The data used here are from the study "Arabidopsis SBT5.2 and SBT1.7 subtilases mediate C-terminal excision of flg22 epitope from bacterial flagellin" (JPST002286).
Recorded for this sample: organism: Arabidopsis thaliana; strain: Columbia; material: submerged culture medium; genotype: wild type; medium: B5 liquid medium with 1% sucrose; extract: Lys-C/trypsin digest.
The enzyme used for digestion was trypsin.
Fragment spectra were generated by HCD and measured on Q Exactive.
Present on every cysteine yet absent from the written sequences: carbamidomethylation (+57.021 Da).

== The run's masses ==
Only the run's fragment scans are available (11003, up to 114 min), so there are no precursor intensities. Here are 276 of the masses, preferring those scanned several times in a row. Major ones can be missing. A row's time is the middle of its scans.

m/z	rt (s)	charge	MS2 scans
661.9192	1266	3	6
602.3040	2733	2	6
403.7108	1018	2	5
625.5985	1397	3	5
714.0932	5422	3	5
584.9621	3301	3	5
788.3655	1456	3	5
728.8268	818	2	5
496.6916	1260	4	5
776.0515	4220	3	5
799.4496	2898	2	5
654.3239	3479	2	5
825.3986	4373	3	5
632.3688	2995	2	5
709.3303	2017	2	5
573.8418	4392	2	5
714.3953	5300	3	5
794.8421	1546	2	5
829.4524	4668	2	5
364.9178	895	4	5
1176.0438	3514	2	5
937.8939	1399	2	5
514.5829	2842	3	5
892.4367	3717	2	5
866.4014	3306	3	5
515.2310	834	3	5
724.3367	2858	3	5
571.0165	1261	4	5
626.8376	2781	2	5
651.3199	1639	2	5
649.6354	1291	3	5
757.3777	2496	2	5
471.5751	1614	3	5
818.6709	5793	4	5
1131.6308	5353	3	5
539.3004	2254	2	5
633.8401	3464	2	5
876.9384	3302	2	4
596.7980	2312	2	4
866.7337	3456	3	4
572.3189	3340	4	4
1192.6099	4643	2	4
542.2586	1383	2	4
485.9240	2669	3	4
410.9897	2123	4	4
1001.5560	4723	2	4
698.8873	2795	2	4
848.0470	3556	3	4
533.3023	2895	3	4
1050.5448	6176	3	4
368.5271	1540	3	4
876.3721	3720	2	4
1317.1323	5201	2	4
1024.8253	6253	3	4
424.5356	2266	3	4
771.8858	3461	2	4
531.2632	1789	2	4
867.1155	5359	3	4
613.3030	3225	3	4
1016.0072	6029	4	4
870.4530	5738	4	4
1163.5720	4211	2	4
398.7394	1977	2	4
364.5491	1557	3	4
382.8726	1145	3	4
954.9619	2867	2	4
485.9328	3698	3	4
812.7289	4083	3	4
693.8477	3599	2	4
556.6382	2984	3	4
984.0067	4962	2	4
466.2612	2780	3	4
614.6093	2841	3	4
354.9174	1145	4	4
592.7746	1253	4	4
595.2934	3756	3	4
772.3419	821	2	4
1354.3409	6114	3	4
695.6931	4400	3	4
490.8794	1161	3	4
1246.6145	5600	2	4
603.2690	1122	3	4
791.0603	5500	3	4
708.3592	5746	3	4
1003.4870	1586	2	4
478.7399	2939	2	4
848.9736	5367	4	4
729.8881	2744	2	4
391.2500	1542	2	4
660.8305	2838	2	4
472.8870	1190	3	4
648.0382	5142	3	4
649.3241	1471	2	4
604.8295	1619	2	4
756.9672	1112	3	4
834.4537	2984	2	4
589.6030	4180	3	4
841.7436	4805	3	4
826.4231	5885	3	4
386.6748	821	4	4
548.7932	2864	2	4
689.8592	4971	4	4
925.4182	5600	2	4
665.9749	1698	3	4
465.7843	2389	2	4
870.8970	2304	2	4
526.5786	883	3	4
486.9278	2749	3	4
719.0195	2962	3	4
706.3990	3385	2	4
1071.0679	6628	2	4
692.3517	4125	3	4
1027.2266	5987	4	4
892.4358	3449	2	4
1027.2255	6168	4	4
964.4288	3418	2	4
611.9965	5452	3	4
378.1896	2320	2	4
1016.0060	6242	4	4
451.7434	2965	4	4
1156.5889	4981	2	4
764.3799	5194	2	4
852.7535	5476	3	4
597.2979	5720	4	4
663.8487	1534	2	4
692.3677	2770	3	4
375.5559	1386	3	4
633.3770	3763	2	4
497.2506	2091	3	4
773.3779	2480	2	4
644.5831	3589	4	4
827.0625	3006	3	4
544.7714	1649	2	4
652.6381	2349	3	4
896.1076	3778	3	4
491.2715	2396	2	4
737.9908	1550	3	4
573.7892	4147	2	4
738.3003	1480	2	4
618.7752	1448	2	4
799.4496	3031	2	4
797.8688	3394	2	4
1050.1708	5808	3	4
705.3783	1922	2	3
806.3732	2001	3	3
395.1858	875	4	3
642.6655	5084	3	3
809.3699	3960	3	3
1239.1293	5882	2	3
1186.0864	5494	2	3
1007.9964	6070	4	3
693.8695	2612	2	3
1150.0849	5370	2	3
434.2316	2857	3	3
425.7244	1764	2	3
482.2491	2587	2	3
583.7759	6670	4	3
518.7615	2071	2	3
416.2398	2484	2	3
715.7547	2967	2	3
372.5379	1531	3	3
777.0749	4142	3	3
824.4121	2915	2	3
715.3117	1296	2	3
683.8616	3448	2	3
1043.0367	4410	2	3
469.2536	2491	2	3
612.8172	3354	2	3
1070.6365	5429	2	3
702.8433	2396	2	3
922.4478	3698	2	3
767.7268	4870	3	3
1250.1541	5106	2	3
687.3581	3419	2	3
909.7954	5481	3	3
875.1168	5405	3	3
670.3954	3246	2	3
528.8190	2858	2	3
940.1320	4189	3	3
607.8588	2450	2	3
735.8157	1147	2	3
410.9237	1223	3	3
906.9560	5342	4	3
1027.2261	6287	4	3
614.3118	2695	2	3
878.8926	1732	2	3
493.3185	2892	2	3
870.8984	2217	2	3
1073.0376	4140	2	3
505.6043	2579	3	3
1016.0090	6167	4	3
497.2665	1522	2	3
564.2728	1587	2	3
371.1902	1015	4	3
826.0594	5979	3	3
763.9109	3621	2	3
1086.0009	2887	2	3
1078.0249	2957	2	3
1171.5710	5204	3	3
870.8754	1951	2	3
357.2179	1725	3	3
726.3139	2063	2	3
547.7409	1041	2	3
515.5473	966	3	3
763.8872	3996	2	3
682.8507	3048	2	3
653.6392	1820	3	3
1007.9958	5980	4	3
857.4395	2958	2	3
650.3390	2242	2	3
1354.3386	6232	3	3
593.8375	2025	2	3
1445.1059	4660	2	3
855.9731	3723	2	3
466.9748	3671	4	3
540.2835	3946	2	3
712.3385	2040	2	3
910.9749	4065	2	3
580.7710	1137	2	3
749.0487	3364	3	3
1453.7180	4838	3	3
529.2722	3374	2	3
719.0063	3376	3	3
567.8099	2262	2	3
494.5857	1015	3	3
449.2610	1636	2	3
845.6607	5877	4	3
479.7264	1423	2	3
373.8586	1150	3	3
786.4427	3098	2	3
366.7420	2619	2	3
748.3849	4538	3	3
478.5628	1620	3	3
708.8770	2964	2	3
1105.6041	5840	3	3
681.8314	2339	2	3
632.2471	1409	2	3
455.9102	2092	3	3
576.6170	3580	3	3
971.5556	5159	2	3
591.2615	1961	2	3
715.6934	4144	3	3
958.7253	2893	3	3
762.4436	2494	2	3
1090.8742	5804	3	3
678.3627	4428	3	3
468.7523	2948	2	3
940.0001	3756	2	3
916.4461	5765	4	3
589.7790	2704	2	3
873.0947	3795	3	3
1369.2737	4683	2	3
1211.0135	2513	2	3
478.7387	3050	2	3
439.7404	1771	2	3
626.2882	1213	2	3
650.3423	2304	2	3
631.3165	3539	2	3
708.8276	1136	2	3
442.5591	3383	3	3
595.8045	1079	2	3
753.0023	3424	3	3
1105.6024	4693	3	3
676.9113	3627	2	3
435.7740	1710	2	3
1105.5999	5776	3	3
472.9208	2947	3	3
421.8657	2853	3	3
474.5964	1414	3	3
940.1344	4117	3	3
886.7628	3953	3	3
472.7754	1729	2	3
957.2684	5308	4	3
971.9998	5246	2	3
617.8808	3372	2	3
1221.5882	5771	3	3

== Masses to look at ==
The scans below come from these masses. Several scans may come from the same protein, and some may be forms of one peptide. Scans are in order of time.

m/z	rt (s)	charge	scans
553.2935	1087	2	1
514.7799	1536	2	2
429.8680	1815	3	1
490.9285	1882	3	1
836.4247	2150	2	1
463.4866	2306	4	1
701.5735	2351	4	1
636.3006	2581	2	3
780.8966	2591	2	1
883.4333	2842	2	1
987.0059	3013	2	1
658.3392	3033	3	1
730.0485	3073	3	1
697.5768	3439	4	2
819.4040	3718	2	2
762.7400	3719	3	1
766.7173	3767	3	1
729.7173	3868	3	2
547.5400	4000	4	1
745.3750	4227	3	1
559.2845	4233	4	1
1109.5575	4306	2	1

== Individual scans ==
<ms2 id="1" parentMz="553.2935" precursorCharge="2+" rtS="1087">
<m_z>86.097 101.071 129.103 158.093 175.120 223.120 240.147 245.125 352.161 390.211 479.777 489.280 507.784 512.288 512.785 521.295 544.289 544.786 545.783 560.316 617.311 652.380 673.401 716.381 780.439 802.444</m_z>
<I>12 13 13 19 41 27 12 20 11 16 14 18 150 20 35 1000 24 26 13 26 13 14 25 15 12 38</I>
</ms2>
Ranking:
  M[Oxidation]RELAVQSR (prob. 99%)
What each peak is: imm L/I = 86.10 | imm Q = 101.07 | y1-17 = 158.09 | y1 = 175.12 | b2-64 = 240.15 | y2-17 = 245.13 | y3 = 390.21 | y8(2+) = 479.78 | y4 = 489.28 | p-64(2+) = 521.30 | p-18(2+) = 544.29 | p-17(2+) = 544.79 | y5 = 560.32 | b5 = 617.31 | b6-64 = 652.38 | y6 = 673.40 | b6 = 716.38 | b7-64 = 780.44 | y7 = 802.44

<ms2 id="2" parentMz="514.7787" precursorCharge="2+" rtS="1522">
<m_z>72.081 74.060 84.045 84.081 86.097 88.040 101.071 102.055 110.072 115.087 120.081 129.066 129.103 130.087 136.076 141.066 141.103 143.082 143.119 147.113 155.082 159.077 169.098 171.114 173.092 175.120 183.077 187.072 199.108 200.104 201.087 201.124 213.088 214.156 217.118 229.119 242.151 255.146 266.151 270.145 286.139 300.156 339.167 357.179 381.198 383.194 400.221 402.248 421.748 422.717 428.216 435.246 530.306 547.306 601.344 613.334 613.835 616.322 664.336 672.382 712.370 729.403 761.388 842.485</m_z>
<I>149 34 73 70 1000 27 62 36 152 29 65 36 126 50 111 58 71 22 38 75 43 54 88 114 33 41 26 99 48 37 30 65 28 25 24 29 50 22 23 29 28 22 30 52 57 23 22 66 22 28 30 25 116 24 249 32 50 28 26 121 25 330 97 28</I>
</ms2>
Ranking:
  ADLGAAQNRL (prob. 99%)
What each peak is: imm Q-17 = 84.05 | imm L/I = 86.10 | imm D = 88.04 | imm Q = 101.07 | int(AA-28) = 115.09 | int(GA) = 129.07 | int(AA) = 143.08 | int(LG-28) = 143.12 | a2 = 159.08 | int(LG) = 171.11 | b2 = 187.07 | int(AQ) = 200.10 | int(DL-28) = 201.12 | int(DL) = 229.12 | int(LGA) = 242.15 | int(DLG) = 286.14 | b3 = 300.16 | b4-18 = 339.17 | b4 = 357.18 | a5 = 400.22 | y3 = 402.25 | y8(2+) = 421.75 | b5 = 428.22 | y4 = 530.31 | y5 = 601.34 | y6 = 672.38 | y7-17 = 712.37 | y7 = 729.40 | y8 = 842.49

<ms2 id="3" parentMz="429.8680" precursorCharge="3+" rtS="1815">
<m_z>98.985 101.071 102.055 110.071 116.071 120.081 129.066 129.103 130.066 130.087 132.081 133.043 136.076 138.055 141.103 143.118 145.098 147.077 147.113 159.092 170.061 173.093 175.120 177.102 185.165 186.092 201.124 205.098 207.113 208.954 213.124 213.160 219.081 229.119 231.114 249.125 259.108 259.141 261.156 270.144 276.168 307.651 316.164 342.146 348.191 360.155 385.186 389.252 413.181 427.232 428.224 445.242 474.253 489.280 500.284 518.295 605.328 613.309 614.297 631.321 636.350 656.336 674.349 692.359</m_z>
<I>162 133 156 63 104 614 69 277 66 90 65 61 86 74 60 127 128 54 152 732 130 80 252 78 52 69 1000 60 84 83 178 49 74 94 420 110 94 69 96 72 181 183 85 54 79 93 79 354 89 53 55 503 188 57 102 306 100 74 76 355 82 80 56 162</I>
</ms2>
Ranking:
  EFTAM[Oxidation]SSELTR (prob. 99%)
What each peak is: a1 = 102.06 | imm F = 120.08 | y1 = 175.12 | a2 = 249.13 | b2-18 = 259.11 | y2-17 = 259.14 | y2 = 276.17 | b3-18 = 360.16 | y3 = 389.25 | y4-18 = 500.28 | y4 = 518.30 | y5 = 605.33 | y6-18 = 674.35 | y6 = 692.36

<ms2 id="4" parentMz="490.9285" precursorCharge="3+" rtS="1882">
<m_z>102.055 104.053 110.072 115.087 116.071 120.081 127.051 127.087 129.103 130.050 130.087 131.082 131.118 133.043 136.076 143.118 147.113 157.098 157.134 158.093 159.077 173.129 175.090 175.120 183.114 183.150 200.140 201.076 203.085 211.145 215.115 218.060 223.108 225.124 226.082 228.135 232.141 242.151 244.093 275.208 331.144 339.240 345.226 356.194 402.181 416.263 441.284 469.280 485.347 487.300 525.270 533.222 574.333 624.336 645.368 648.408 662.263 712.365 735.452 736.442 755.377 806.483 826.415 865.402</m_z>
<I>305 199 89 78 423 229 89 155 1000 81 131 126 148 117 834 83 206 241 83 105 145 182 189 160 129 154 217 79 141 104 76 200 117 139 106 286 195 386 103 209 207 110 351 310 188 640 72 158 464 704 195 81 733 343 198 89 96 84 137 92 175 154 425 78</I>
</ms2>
Ranking:
  LQNINENASAALGR (prob. 99%)
What each peak is: imm E = 102.06 | y1-17 = 158.09 | y1 = 175.12 | y2-17 = 215.12 | b2-17 = 225.12 | y2 = 232.14 | b2 = 242.15 | y3 = 345.23 | b3 = 356.19 | y4 = 416.26 | a4 = 441.28 | b4 = 469.28 | y5 = 487.30 | y6 = 574.33 | y7 = 645.37 | b6 = 712.37 | b7 = 826.42

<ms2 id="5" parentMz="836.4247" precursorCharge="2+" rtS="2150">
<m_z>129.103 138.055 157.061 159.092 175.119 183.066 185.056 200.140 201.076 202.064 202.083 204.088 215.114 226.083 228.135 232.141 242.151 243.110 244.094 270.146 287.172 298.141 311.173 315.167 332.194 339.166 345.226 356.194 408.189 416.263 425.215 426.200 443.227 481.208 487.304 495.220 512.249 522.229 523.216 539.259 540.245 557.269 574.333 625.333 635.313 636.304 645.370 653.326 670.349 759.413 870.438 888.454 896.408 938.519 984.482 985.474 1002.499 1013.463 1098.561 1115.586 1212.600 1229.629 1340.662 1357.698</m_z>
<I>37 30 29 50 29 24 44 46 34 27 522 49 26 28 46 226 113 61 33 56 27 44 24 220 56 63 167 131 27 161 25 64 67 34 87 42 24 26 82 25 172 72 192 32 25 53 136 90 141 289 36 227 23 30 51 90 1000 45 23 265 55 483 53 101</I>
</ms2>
Compared with scan 4, this peptide measures about 201.07 Da heavier. The peaks in common include scan 4's y1, y2, y3, y4, y5, y6 and y7. Shifted by that mass: scan 4's b2 to 443.23 (b4 here), b3 to 557.27 (b5 here), b4 to 670.35 (b6 here).
Ranking:
  SNLQNINENASAALGR (prob. 99%)
What each peak is: y1 = 175.12 | b2-17 = 185.06 | int(NL-28) = 200.14 | b2 = 202.08 | y2-17 = 215.11 | int(NE-18) = 226.08 | int(NL) = 228.14 | y2 = 232.14 | int(LQ) = 242.15 | int(QN) = 243.11 | int(NE) = 244.09 | a3 = 287.17 | b3-17 = 298.14 | b3 = 315.17 | y3 = 345.23 | int(NLQ) = 356.19 | y4 = 416.26 | b4-18 = 425.22 | b4-17 = 426.20 | b4 = 443.23 | y5 = 487.30 | b5-18 = 539.26 | b5-17 = 540.25 | b5 = 557.27 | y6 = 574.33 | y7 = 645.37 | b6-17 = 653.33 | b6 = 670.35 | y8 = 759.41 | y9-18 = 870.44 | y9 = 888.45 | b8-17 = 896.41 | y10-18 = 984.48 | y10-17 = 985.47 | y10 = 1002.50 | y11-17 = 1098.56 | y11 = 1115.59 | y12-17 = 1212.60 | y12 = 1229.63 | y13-17 = 1340.66 | y13 = 1357.70

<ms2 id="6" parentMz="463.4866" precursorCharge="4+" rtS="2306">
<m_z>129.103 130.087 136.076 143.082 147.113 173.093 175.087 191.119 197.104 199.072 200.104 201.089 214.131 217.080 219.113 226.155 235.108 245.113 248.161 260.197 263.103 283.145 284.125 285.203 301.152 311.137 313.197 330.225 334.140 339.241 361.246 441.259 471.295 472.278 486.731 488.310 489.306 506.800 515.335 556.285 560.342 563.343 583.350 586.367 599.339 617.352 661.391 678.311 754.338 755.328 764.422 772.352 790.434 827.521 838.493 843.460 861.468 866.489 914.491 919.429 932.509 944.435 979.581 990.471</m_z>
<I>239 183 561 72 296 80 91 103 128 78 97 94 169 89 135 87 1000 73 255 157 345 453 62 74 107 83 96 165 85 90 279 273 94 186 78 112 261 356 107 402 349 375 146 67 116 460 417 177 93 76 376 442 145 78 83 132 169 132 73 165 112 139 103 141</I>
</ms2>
Ranking:
  GRVQDTDFAAETAQLTK (prob. 99%)
What each peak is: y1-18 = 129.10 | y1-17 = 130.09 | int(AA) = 143.08 | y1 = 147.11 | int(TA) = 173.09 | int(FA-28) = 191.12 | b2-17 = 197.10 | int(AQ) = 200.10 | int(AE) = 201.09 | b2 = 214.13 | int(FA) = 219.11 | int(DF-28) = 235.11 | y2 = 248.16 | int(DF) = 263.10 | a3 = 285.20 | int(TAQ) = 301.15 | b3 = 313.20 | int(DFA) = 334.14 | y3 = 361.25 | b4 = 441.26 | y4-18 = 471.30 | y4-17 = 472.28 | b9-18(2+) = 486.73 | y4 = 489.31 | b5 = 556.29 | y5 = 560.34 | y6 = 661.39 | b7-17 = 755.33 | y7 = 790.43 | y8-18 = 843.46 | y8 = 861.47 | y9-18 = 914.49 | b8 = 919.43 | y9 = 932.51 | b9 = 990.47

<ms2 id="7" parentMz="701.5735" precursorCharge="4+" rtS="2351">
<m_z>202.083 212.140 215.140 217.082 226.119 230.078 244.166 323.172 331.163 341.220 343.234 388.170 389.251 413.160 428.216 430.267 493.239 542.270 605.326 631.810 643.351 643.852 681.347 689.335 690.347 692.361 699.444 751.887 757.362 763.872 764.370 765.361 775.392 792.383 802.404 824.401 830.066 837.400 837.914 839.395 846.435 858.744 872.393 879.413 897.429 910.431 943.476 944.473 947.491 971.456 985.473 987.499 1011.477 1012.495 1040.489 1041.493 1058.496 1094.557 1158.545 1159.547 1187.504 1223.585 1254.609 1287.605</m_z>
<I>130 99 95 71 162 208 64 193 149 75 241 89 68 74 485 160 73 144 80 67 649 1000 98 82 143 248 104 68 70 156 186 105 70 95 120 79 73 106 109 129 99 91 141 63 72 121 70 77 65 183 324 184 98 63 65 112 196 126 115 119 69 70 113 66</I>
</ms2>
Compared with scan 3, the neutral mass is about 1515.68 Da heavier. Recurring here: that scan's y3, y5 and y6.
Ranking:
  NDSNSATDREALNKEFTAM[Oxidation]SSELTR (prob. 90%)
What each peak is: a2 = 202.08 | b2 = 230.08 | y3 = 389.25 | y5 = 605.33 | y6 = 692.36 | y13(2+) = 765.36 | y7-64 = 775.39 | y7 = 839.40 | y8-64 = 846.44 | y23(3+) = 858.74 | y8 = 910.43 | y9 = 1011.48 | y10-64 = 1094.56 | y10 = 1158.55 | y10 isotope = 1159.55 | y11-64 = 1223.59 | y11 = 1287.61
Another precursor seems to contribute: DWREDGIVSPVK/2 at m/z 700.86, with y3 = 343.23 | y4 = 430.27 | y7 = 699.44 | b7 = 872.39 | b8 = 971.46 | b9 = 1058.50 | b11 = 1254.61

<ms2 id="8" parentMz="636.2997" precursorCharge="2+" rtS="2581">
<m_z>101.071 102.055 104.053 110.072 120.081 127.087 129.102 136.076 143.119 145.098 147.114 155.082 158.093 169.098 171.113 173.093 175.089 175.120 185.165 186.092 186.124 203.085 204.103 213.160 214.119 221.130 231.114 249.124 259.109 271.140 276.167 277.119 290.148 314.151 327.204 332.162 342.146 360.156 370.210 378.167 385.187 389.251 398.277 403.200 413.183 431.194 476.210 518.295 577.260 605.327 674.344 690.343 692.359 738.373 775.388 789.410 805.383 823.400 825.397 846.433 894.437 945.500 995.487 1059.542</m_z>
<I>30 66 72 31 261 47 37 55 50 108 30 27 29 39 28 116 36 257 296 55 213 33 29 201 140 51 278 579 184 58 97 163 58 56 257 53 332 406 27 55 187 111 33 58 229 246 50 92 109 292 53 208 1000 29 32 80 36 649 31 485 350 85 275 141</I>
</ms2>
Against scan 3, this peptide measures about 16.00 Da lighter. Shared peaks include that scan's y1, y2, y3, y4, y5 and y6.
Ranking:
  EFTAMSSELTR (prob. 99%)
What each peak is: a1 = 102.06 | imm M = 104.05 | imm F = 120.08 | int(TA-28) = 145.10 | int(TA-18) = 155.08 | y1-17 = 158.09 | int(TA) = 173.09 | int(AM-28) = 175.09 | y1 = 175.12 | int(AM) = 203.09 | a2 = 249.12 | b2-18 = 259.11 | y2 = 276.17 | b2 = 277.12 | b3-18 = 360.16 | b3 = 378.17 | y3 = 389.25 | y7-18(2+) = 403.20 | b4-18 = 431.19 | y4 = 518.30 | y5 = 605.33 | y6-18 = 674.34 | y6 = 692.36 | y7-18 = 805.38 | y7 = 823.40 | y8 = 894.44 | y9 = 995.49
Another precursor seems to contribute: LVNVGVLTGEDR/2 at m/z 636.35, with b2 = 213.16 | y2 = 290.15 | b3 = 327.20 | y4 = 476.21 | y5 = 577.26 | y6 = 690.34 | y7 = 789.41 | y8 = 846.43 | y9 = 945.50 | y10 = 1059.54

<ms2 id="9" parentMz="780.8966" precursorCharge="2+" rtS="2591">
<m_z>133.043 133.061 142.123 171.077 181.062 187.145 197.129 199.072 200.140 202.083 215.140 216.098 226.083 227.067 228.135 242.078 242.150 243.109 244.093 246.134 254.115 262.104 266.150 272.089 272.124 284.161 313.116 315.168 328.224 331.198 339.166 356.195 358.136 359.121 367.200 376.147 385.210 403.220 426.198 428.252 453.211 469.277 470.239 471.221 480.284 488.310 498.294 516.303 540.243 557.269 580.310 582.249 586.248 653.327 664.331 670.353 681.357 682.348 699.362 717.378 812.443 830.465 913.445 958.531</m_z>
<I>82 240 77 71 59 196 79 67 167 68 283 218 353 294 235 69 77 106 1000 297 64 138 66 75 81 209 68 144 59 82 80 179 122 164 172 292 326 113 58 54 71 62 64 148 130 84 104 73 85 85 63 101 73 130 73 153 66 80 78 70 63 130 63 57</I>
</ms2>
Ranking:
  LTSTISNLQNINEN (prob. 99%)
What each peak is: y1 = 133.06 | a2 = 187.15 | b2-18 = 197.13 | int(NL-28) = 200.14 | int(SN) = 202.08 | b2 = 215.14 | int(NL) = 228.14 | int(LQ) = 242.15 | int(QN) = 243.11 | y2-18 = 244.09 | y2 = 262.10 | b3-18 = 284.16 | int(ISN) = 315.17 | int(NLQ) = 356.20 | y3-18 = 358.14 | y3-17 = 359.12 | y3 = 376.15 | b4-18 = 385.21 | b4 = 403.22 | int(ISNL) = 428.25 | int(LQNI) = 469.28 | int(NLQN) = 470.24 | y4-18 = 471.22 | a5 = 488.31 | b5-18 = 498.29 | b5 = 516.30 | y5-17 = 586.25 | b7 = 717.38 | b8 = 830.47 | b9 = 958.53

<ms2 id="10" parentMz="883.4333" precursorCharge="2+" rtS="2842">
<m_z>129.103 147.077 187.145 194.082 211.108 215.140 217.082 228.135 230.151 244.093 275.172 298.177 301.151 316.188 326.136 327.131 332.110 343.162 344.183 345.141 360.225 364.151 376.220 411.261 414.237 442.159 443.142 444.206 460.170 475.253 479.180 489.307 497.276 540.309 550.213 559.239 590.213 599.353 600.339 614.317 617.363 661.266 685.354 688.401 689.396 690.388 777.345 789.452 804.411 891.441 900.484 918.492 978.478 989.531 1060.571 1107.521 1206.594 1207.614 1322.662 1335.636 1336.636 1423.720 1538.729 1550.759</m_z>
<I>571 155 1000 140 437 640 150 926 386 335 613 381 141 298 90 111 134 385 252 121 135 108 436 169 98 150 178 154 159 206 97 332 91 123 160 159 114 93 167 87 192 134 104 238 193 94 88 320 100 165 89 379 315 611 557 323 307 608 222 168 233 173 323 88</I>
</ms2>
Ranking:
  VQDTDFAAETAQLTKQ (prob. 99%)
What each peak is: y1 = 147.08 | int(LT-28) = 187.15 | b2-17 = 211.11 | int(LT) = 215.14 | int(DT) = 217.08 | b2 = 228.14 | int(TK) = 230.15 | int(QD) = 244.09 | y2 = 275.17 | int(TAQ) = 301.15 | b3-17 = 326.14 | int(QDT-18) = 327.13 | int(DTD) = 332.11 | b3 = 343.16 | int(QDT) = 345.14 | int(TDF) = 364.15 | y3 = 376.22 | int(TAQL) = 414.24 | b4 = 444.21 | int(QDTD) = 460.17 | int(DTDF) = 479.18 | y4 = 489.31 | b5 = 559.24 | y5-18 = 599.35 | y5-17 = 600.34 | y5 = 617.36 | y6 = 688.40 | b7 = 777.35 | y7 = 789.45 | y8-18 = 900.48 | y8 = 918.49 | y9 = 989.53 | y10 = 1060.57 | y12 = 1322.66 | y13 = 1423.72 | y14 = 1538.73

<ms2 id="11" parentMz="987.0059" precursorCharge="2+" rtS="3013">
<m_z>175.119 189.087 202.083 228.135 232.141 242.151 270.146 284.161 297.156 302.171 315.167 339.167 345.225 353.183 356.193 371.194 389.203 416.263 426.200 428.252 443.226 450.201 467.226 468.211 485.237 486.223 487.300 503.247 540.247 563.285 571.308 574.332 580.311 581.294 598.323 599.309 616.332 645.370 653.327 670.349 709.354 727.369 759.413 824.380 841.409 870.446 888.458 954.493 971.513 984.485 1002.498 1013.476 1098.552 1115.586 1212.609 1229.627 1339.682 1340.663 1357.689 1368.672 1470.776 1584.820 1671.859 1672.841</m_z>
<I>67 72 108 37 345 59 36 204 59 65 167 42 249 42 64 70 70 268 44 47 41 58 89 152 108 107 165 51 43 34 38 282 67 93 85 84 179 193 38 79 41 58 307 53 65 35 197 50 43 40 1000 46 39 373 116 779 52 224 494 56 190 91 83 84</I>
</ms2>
Against scan 5, the neutral mass is about 301.16 Da heavier. The peaks in common include that scan's y6, y7, y8, y9, y10, y11, y12 and y13. Moved by the same mass: scan 5's b2 to 503.25 (b5 here), b3 to 616.33 (b6 here), b6 to 971.51 (b9 here).
Ranking:
  STISNLQNINENASAALGR (prob. 99%)
What each peak is: y1 = 175.12 | b2 = 189.09 | int(SN) = 202.08 | int(NL) = 228.14 | y2 = 232.14 | int(LQ) = 242.15 | b3-18 = 284.16 | int(ISN-18) = 297.16 | b3 = 302.17 | int(ISN) = 315.17 | y3 = 345.23 | int(NLQ) = 356.19 | b4-18 = 371.19 | b4 = 389.20 | y4 = 416.26 | int(ISNL) = 428.25 | int(SNLQ) = 443.23 | b5-18 = 485.24 | b5-17 = 486.22 | y5 = 487.30 | b5 = 503.25 | y6 = 574.33 | b6-18 = 598.32 | b6-17 = 599.31 | b6 = 616.33 | y7 = 645.37 | b7-17 = 727.37 | y8 = 759.41 | b8-17 = 841.41 | y9-18 = 870.45 | y9 = 888.46 | b9-17 = 954.49 | b9 = 971.51 | y10-18 = 984.49 | y10 = 1002.50 | y11-17 = 1098.55 | y11 = 1115.59 | y12-17 = 1212.61 | y12 = 1229.63 | y13-18 = 1339.68 | y13-17 = 1340.66 | y13 = 1357.69 | y14 = 1470.78 | y15 = 1584.82 | y16 = 1671.86

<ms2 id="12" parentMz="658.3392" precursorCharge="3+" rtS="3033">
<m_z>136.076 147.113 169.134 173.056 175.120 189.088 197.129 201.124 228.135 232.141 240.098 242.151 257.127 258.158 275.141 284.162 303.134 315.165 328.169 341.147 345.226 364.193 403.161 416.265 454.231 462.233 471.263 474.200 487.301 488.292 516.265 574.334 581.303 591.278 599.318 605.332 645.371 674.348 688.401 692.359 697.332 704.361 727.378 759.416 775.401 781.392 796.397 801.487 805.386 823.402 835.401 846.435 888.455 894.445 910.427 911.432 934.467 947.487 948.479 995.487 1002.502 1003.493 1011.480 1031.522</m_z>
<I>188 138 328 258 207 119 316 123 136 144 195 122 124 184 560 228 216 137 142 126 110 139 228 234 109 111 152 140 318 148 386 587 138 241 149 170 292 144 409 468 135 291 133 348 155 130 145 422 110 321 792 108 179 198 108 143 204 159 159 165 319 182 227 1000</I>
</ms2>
Same neutral mass as scan 11, at another charge and at about the same time. Shared peaks include that scan's y3, y4, y5, y6, y7, y8, y9 and y10.
Ranking:
  STISNLQNINENASAALGR (prob. 99%)
What each peak is: y1 = 175.12 | b2 = 189.09 | y2 = 232.14 | int(ALG) = 242.15 | b3-18 = 284.16 | int(ISN) = 315.17 | y3 = 345.23 | y4 = 416.27 | y5 = 487.30 | y6 = 574.33 | y7 = 645.37 | y14-17(2+) = 727.38 | y8 = 759.42 | y9 = 888.46 | y10 = 1002.50

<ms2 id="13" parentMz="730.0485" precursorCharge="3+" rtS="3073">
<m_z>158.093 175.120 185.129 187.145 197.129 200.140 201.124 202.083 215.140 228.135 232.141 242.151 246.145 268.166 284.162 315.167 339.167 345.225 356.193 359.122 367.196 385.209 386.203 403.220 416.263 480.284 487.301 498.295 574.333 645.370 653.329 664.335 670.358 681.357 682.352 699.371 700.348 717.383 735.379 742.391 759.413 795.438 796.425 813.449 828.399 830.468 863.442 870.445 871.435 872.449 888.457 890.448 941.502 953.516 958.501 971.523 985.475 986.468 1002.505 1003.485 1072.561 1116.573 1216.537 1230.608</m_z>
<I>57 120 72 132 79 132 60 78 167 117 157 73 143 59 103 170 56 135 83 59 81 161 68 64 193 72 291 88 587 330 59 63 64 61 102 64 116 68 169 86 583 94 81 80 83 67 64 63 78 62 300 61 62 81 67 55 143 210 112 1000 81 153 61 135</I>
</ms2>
Against scan 11, the neutral mass is about 215.13 Da heavier. Recurring here: scan 11's y2, y3, y4, y5, y6, y7, y8 and y9.
Ranking:
  LTSTISNLQNIN[Deamidated]ENASAALGR (prob. 98%)
What each peak is: y1-17 = 158.09 | y1 = 175.12 | int(AL) = 185.13 | a2 = 187.15 | b2-18 = 197.13 | int(NL-28) = 200.14 | int(IS) = 201.12 | int(SN) = 202.08 | b2 = 215.14 | int(NL) = 228.14 | y2 = 232.14 | int(LQ) = 242.15 | b3-18 = 284.16 | int(ISN) = 315.17 | y3 = 345.23 | int(NLQ) = 356.19 | int(N[Deamidated]EN) = 359.12 | b4-18 = 385.21 | b4 = 403.22 | y4 = 416.26 | y5 = 487.30 | b5-18 = 498.30 | y6 = 574.33 | y7 = 645.37 | b7-18 = 699.37 | b7-17 = 700.35 | b7 = 717.38 | y8-17 = 742.39 | y8 = 759.41 | y16-17(2+) = 828.40 | b8 = 830.47 | y9-18 = 870.45 | y9-17 = 871.44 | y9 = 888.46 | b9-17 = 941.50 | y10-18 = 985.48 | y10 = 1003.49 | b10 = 1072.56 | y11 = 1116.57 | y12 = 1230.61

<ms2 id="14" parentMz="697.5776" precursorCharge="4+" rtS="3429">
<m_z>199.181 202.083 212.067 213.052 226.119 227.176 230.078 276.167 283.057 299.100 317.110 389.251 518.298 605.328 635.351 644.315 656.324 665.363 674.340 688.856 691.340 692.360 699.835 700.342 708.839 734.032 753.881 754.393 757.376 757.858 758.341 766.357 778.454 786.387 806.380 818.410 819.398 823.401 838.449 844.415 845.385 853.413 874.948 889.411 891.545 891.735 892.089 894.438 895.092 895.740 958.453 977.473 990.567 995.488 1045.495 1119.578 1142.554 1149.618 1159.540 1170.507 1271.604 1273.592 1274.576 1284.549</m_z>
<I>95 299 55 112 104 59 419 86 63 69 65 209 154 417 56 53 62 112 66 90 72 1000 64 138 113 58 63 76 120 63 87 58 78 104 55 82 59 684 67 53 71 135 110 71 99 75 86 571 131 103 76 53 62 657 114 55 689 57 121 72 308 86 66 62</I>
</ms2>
Relative to scan 7, this peptide measures about 15.98 Da lighter. Recurring here: that scan's b2, y3, y5 and y6. Shifted by that mass: that scan's y7 to 823.40, y8 to 894.44, y9 to 995.49, y10 to 1142.55, y11 to 1271.60.
Ranking:
  NDSNSATDREALNKEFTAMSSELTR (prob. 99%)
What each peak is: a2 = 202.08 | b2-18 = 212.07 | b2-17 = 213.05 | b2 = 230.08 | y2 = 276.17 | b3-18 = 299.10 | b3 = 317.11 | y3 = 389.25 | y4 = 518.30 | y5 = 605.33 | y12-18(2+) = 691.34 | y6 = 692.36 | y13(2+) = 757.38 | y21(3+) = 786.39 | y7-17 = 806.38 | y7 = 823.40 | y23(3+) = 853.41 | y8 = 894.44 | y9-18 = 977.47 | y9 = 995.49 | y10 = 1142.55 | y11 = 1271.60 | b12 = 1274.58

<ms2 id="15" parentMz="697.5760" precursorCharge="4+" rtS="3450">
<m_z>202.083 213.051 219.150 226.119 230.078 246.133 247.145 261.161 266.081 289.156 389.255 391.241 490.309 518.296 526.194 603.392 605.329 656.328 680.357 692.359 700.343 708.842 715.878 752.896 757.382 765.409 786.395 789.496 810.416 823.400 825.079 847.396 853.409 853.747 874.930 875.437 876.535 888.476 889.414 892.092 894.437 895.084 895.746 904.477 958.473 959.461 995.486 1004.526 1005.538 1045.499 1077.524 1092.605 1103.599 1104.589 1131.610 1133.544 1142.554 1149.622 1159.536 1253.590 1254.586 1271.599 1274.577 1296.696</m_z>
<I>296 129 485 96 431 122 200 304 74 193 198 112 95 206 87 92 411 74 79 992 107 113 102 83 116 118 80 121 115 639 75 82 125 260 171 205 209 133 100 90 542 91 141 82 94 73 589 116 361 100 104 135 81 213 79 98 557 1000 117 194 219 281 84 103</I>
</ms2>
Same precursor as scan 14 and at about the same time. The peaks in common include that scan's y6, y7, y8, y9, y10, y11, y21(3+) and y23(3+).
Ranking:
  NDSNSATDREALNKEFTAMSSELTR (prob. 99%)
What each peak is: a2 = 202.08 | b2-17 = 213.05 | b2 = 230.08 | y3 = 389.26 | y4 = 518.30 | y5 = 605.33 | y6 = 692.36 | y12(2+) = 700.34 | y21(3+) = 786.40 | y7 = 823.40 | y23(3+) = 853.41 | y23(3+) isotope = 853.75 | y8 = 894.44 | y9 = 995.49 | y10 = 1142.55 | y11-18 = 1253.59 | y11-18 isotope = 1254.59 | y11 = 1271.60 | b12 = 1274.58

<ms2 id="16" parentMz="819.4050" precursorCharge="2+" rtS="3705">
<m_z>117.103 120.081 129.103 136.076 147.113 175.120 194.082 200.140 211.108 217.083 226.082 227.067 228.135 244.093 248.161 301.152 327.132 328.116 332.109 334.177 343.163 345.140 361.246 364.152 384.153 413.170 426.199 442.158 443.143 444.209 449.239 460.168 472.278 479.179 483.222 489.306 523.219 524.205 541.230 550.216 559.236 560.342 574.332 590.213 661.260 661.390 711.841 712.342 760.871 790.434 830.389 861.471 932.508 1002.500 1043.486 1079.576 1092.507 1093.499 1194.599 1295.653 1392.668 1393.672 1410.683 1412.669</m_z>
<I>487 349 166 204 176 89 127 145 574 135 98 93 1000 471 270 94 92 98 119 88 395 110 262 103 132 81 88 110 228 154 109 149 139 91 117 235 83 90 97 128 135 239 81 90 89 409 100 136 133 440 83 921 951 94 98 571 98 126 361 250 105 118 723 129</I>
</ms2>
Relative to scan 10, the neutral mass is about 128.06 Da lighter. Recurring here: scan 10's b2, b3, b4 and b5. Shifted by that mass: scan 10's y2 to 147.11 (y1 here), y3 to 248.16 (y2 here), y4 to 361.25 (y3 here), y5 to 489.31 (y4 here), y6 to 560.34 (y5 here).
Ranking:
  VQDTDFAAETAQLTK (prob. 99%)
What each peak is: imm F = 120.08 | y1-18 = 129.10 | y1 = 147.11 | a2 = 200.14 | b2-17 = 211.11 | int(DT) = 217.08 | b2 = 228.14 | int(QD) = 244.09 | y2 = 248.16 | int(TAQ) = 301.15 | int(QDT-18) = 327.13 | int(DTD) = 332.11 | b3 = 343.16 | int(QDT) = 345.14 | y3 = 361.25 | int(TDF) = 364.15 | b4-18 = 426.20 | b4 = 444.21 | int(QDTD) = 460.17 | y4-17 = 472.28 | int(DTDF) = 479.18 | y4 = 489.31 | b5-18 = 541.23 | b5 = 559.24 | y5 = 560.34 | y6 = 661.39 | y14-18(2+) = 760.87 | y7 = 790.43 | y8 = 861.47 | y9 = 932.51 | y10 = 1079.58 | y11 = 1194.60 | y12 = 1295.65 | y13-18 = 1392.67 | y13-18 isotope = 1393.67 | y13 = 1410.68

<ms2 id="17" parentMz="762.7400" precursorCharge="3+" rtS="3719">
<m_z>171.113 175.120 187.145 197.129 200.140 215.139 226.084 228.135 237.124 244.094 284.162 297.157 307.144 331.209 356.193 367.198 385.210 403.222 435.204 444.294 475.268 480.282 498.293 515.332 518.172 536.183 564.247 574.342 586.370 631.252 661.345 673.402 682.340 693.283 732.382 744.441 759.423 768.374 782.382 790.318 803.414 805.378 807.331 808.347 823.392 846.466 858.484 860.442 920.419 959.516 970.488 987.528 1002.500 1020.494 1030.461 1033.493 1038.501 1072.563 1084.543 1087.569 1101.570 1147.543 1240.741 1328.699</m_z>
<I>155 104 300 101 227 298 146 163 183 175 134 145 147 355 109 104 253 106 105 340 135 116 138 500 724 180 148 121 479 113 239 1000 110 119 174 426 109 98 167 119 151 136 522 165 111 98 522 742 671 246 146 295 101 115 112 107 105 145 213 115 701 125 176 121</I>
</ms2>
Compared with scan 9, this peptide measures about 725.42 Da heavier. Recurring here: scan 9's b2 and b4. Moved by the same mass: scan 9's y1 to 858.48 (y9 here), y2 to 987.53 (y10 here), y3 to 1101.57 (y11 here).
Ranking:
  LTSTISNLQNINENASAALGRV (prob. 99%)
What each peak is: int(LG) = 171.11 | a2 = 187.15 | b2-18 = 197.13 | int(NL-28) = 200.14 | b2 = 215.14 | int(NE-18) = 226.08 | int(NL) = 228.14 | int(NE) = 244.09 | b3-18 = 284.16 | y3 = 331.21 | int(NLQ) = 356.19 | b4-18 = 385.21 | b4 = 403.22 | y4 = 444.29 | b5-18 = 498.29 | y5 = 515.33 | y6 = 586.37 | y7 = 673.40 | y8 = 744.44 | y9 = 858.48 | y10 = 987.53 | b10 = 1072.56 | y11-17 = 1084.54 | y11 = 1101.57 | y13 = 1328.70

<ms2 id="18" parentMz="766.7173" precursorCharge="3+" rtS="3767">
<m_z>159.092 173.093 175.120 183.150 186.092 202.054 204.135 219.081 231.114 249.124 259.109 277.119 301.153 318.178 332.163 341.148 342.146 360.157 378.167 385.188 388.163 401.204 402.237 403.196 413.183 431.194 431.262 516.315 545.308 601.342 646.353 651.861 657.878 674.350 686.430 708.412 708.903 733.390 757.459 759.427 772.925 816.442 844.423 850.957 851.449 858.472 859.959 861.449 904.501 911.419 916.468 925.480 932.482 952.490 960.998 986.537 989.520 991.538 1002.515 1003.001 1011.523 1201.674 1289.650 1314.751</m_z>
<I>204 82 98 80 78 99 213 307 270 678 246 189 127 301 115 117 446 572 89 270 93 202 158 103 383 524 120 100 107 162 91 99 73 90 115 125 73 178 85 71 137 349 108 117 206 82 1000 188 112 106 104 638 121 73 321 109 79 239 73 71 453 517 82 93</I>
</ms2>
Against scan 8, this peptide measures about 1026.55 Da heavier. The peaks in common include scan 8's b2 and b3. Shifted by that mass: scan 8's y1 to 1201.67 (y11 here).
Ranking:
  EFTAMSSELTRIAQSTNLNGK (prob. 99%)
What each peak is: int(TA) = 173.09 | y2 = 204.14 | int(MS) = 219.08 | a2 = 249.12 | b2-18 = 259.11 | b2 = 277.12 | y3-17 = 301.15 | y3 = 318.18 | b3-18 = 360.16 | b3 = 378.17 | b4-18 = 431.19 | y4 = 431.26 | y5 = 545.31 | y11(2+) = 601.34 | y6 = 646.35 | y12(2+) = 651.86 | y13(2+) = 708.41 | y7 = 733.39 | y14(2+) = 772.93 | y15(2+) = 816.44 | y8-17 = 844.42 | y16-18(2+) = 850.96 | y16-17(2+) = 851.45 | y16(2+) = 859.96 | y8 = 861.45 | y17-18(2+) = 916.47 | y17(2+) = 925.48 | y9 = 932.48 | y18-17(2+) = 952.49 | y18(2+) = 961.00 | y19-18(2+) = 1002.52 | y19-17(2+) = 1003.00 | y19(2+) = 1011.52 | y11 = 1201.67

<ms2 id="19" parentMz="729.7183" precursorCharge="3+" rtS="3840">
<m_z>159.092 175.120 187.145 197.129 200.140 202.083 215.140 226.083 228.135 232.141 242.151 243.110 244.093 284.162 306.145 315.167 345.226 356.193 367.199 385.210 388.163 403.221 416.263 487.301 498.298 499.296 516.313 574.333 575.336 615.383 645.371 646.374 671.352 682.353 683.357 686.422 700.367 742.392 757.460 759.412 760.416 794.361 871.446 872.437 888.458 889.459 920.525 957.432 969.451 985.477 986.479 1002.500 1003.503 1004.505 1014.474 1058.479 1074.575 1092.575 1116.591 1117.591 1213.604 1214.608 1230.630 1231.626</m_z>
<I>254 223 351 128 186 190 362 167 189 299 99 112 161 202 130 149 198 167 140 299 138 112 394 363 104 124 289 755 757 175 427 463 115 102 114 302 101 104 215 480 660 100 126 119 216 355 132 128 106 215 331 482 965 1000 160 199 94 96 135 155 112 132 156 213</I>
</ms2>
Against scan 13, this peptide measures about 0.99 Da lighter. Shared peaks include scan 13's y2, y3, y4, y5, y6, y7, y8 and y9. Shifted by that mass: that scan's y10 to 1002.50.
Ranking:
  LTSTISNLQNINENASAALGR (prob. 99%)
What each peak is: y1 = 175.12 | a2 = 187.15 | b2-18 = 197.13 | b2 = 215.14 | y2 = 232.14 | int(ALG) = 242.15 | b3-18 = 284.16 | int(ISN) = 315.17 | y3 = 345.23 | int(NLQ) = 356.19 | b4-18 = 385.21 | b4 = 403.22 | y4 = 416.26 | y5 = 487.30 | b5-18 = 498.30 | y6 = 574.33 | y7 = 645.37 | y8-17 = 742.39 | y8 = 759.41 | y9 = 888.46 | y10-17 = 985.48 | y10 = 1002.50

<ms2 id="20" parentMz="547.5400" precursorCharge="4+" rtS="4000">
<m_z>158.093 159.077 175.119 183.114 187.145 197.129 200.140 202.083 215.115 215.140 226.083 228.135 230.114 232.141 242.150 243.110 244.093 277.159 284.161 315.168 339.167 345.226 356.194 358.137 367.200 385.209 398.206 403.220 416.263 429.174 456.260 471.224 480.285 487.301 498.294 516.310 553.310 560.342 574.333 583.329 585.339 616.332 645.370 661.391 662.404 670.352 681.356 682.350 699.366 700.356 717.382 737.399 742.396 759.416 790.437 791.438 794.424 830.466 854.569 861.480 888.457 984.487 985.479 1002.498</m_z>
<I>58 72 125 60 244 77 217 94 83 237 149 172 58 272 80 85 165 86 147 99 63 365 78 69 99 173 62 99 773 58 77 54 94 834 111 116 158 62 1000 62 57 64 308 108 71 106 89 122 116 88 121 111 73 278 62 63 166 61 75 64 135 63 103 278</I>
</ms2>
The same neutral mass as scan 19, at another charge, but 3 min later. Shared peaks include scan 19's y3, y4, y5, y6, y7, y8, y9 and y10.
Ranking:
  LTSTISNLQNINENASAALGR (prob. 99%)
What each peak is: y1-17 = 158.09 | int(AS) = 159.08 | y1 = 175.12 | a2 = 187.15 | b2-18 = 197.13 | int(NL-28) = 200.14 | int(SN) = 202.08 | y2-17 = 215.12 | b2 = 215.14 | int(NE-18) = 226.08 | int(NL) = 228.14 | int(ASA) = 230.11 | y2 = 232.14 | int(LQ) = 242.15 | int(QN) = 243.11 | int(NE) = 244.09 | b3-18 = 284.16 | int(ISN) = 315.17 | y3 = 345.23 | int(NLQ) = 356.19 | int(NEN) = 358.14 | b4-18 = 385.21 | b4 = 403.22 | y4 = 416.26 | int(NENA) = 429.17 | int(NINE) = 471.22 | y5 = 487.30 | b5-18 = 498.29 | y6 = 574.33 | y7 = 645.37 | b7-18 = 699.37 | b7-17 = 700.36 | b7 = 717.38 | y8 = 759.42 | b8 = 830.47 | y9 = 888.46 | y10-18 = 984.49 | y10-17 = 985.48 | y10 = 1002.50

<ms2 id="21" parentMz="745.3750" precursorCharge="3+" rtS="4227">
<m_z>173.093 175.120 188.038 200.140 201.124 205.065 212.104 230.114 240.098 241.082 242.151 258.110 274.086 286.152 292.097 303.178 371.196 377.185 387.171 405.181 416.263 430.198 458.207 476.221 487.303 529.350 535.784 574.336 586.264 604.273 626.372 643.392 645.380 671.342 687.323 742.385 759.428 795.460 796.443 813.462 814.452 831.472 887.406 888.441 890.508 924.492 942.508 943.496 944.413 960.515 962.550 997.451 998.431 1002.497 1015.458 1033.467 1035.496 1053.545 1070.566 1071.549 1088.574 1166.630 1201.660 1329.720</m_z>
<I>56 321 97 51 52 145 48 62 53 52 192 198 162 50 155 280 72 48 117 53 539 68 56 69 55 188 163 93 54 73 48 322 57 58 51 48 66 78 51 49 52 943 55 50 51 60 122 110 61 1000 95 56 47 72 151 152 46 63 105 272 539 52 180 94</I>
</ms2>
Ranking:
  GM[Oxidation]SLAQTAEGALQESTNILQR (prob. 99%)
What each peak is: int(TA) = 173.09 | y1 = 175.12 | int(SL) = 201.12 | b2 = 205.07 | int(QT-18) = 212.10 | int(QT) = 230.11 | int(QE-18) = 240.10 | int(LQ) = 242.15 | int(QE) = 258.11 | b3-18 = 274.09 | y2-17 = 286.15 | b3 = 292.10 | y2 = 303.18 | int(LQE) = 371.20 | a4 = 377.19 | b4-18 = 387.17 | b4 = 405.18 | y3 = 416.26 | int(QTAE) = 430.20 | b5-18 = 458.21 | b5 = 476.22 | y4 = 529.35 | y9-18(2+) = 535.78 | b6-18 = 586.26 | b6 = 604.27 | y5 = 643.39 | y7-18 = 813.46 | y7-17 = 814.45 | y7 = 831.47 | y8-18 = 942.51 | y8-17 = 943.50 | b10-18 = 944.41 | y8 = 960.52 | b11-18 = 1015.46 | b11 = 1033.47 | y9-18 = 1070.57 | y9-17 = 1071.55 | y9 = 1088.57 | y10 = 1201.66 | y12 = 1329.72

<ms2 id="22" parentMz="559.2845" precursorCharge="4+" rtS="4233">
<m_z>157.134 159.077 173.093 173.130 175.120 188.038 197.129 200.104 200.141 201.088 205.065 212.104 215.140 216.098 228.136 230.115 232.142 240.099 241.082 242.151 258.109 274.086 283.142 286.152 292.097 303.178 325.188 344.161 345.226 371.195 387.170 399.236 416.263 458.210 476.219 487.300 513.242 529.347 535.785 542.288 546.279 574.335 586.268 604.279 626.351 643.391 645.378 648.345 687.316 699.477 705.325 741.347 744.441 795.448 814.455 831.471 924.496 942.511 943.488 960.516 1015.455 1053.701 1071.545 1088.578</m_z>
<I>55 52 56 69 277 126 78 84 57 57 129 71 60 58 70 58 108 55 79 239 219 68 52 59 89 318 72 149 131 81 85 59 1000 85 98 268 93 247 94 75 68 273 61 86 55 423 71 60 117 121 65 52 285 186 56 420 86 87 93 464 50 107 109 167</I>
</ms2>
The same neutral mass as scan 21, at another charge and at about the same time. Recurring here: scan 21's y1, y2, y3, y4, y5, y7, y8 and y9.
Ranking:
  GM[Oxidation]SLAQTAEGALQESTNILQR (prob. 99%)
What each peak is: int(TA) = 173.09 | y1 = 175.12 | int(AQ) = 200.10 | int(NI-28) = 200.14 | int(AE) = 201.09 | b2 = 205.07 | int(QT-18) = 212.10 | int(TN) = 216.10 | int(NI) = 228.14 | int(QT) = 230.12 | int(QE-18) = 240.10 | int(LQ) = 242.15 | int(QE) = 258.11 | b3-18 = 274.09 | y2-17 = 286.15 | b3 = 292.10 | y2 = 303.18 | int(LQE) = 371.20 | b4-18 = 387.17 | y3-17 = 399.24 | y3 = 416.26 | b5-18 = 458.21 | b5 = 476.22 | y4 = 529.35 | y9-18(2+) = 535.79 | b6-18 = 586.27 | b6 = 604.28 | y5 = 643.39 | b7-18 = 687.32 | b7 = 705.33 | y6 = 744.44 | y7 = 831.47 | y8-18 = 942.51 | y8-17 = 943.49 | y8 = 960.52 | b11-18 = 1015.46 | y9-17 = 1071.55 | y9 = 1088.58

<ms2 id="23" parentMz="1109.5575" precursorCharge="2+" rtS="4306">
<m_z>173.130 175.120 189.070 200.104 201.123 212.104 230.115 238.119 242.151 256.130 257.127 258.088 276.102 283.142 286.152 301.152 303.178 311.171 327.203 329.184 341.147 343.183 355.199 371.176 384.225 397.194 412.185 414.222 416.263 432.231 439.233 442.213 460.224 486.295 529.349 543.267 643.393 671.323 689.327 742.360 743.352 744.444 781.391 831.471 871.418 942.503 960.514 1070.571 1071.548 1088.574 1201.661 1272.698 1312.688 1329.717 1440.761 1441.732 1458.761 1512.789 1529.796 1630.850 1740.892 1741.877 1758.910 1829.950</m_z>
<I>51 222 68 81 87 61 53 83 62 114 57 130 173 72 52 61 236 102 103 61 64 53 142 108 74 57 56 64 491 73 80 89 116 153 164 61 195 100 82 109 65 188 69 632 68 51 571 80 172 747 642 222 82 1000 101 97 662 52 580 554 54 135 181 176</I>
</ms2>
Relative to scan 21, the neutral mass is about 16.00 Da lighter. Shared peaks include scan 21's y3, y4, y5, y7, y8, y9, y10 and y12. Moved by the same mass: that scan's b3 to 276.10, b5 to 460.22.
Ranking:
  GMSLAQTAEGALQESTNILQR (prob. 99%)
What each peak is: int(SL-28) = 173.13 | y1 = 175.12 | b2 = 189.07 | int(AQ) = 200.10 | int(SL) = 201.12 | int(QT-18) = 212.10 | int(QT) = 230.12 | int(LQ) = 242.15 | b3-18 = 258.09 | b3 = 276.10 | int(AQT-18) = 283.14 | y2-17 = 286.15 | int(AQT) = 301.15 | y2 = 303.18 | int(TNI-18) = 311.17 | int(TNI) = 329.18 | b4-18 = 371.18 | y3 = 416.26 | a5 = 432.23 | b5-18 = 442.21 | b5 = 460.22 | y4 = 529.35 | y5 = 643.39 | b7-18 = 671.32 | b7 = 689.33 | b8-18 = 742.36 | b8-17 = 743.35 | y6 = 744.44 | y7 = 831.47 | y8-18 = 942.50 | y8 = 960.51 | y9-18 = 1070.57 | y9-17 = 1071.55 | y9 = 1088.57 | y10 = 1201.66 | y11 = 1272.70 | y12-17 = 1312.69 | y12 = 1329.72 | y13-18 = 1440.76 | y13-17 = 1441.73 | y13 = 1458.76 | y14-17 = 1512.79 | y14 = 1529.80 | y15 = 1630.85 | y16-18 = 1740.89 | y16-17 = 1741.88 | y16 = 1758.91 | y17 = 1829.95

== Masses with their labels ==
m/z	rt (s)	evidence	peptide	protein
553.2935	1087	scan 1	M[Oxidation]RELAVQSR	fliC
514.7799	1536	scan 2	ADLGAAQNRL	fliC
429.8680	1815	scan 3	EFTAM[Oxidation]SSELTR	fliC
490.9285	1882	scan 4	LQNINENASAALGR	fliC
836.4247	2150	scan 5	SNLQNINENASAALGR	fliC
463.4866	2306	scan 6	GRVQDTDFAAETAQLTK	fliC
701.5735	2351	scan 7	NDSNSATDREALNKEFTAM[Oxidation]SSELTR	fliC
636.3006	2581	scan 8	EFTAMSSELTR	fliC
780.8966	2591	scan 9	LTSTISNLQNINEN	fliC
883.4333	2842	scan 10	VQDTDFAAETAQLTKQ	fliC
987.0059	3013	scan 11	STISNLQNINENASAALGR	fliC
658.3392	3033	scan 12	STISNLQNINENASAALGR	fliC
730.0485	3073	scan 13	LTSTISNLQNIN[Deamidated]ENASAALGR	fliC
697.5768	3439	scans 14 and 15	NDSNSATDREALNKEFTAMSSELTR	fliC
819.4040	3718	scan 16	VQDTDFAAETAQLTK	fliC
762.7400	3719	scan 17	LTSTISNLQNINENASAALGRV	fliC
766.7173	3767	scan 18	EFTAMSSELTRIAQSTNLNGK	fliC
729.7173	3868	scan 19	LTSTISNLQNINENASAALGR	fliC
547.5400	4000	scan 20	LTSTISNLQNINENASAALGR	fliC
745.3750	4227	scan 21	GM[Oxidation]SLAQTAEGALQESTNILQR	fliC
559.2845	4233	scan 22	GM[Oxidation]SLAQTAEGALQESTNILQR	fliC
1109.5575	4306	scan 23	GMSLAQTAEGALQESTNILQR	fliC

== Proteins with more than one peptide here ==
- Scans 1, 2, 3, 4, 5, 6, 7, 8, 9, 10, 11, 12, 13, 14, 15, 16, 17, 18, 19, 20, 21, 22 and 23: 15 peptides of Flagellin (fliC, Q884Y7, Pseudomonas syringae). These scans cover residues 71-135 and 211-256 of its 282 residues.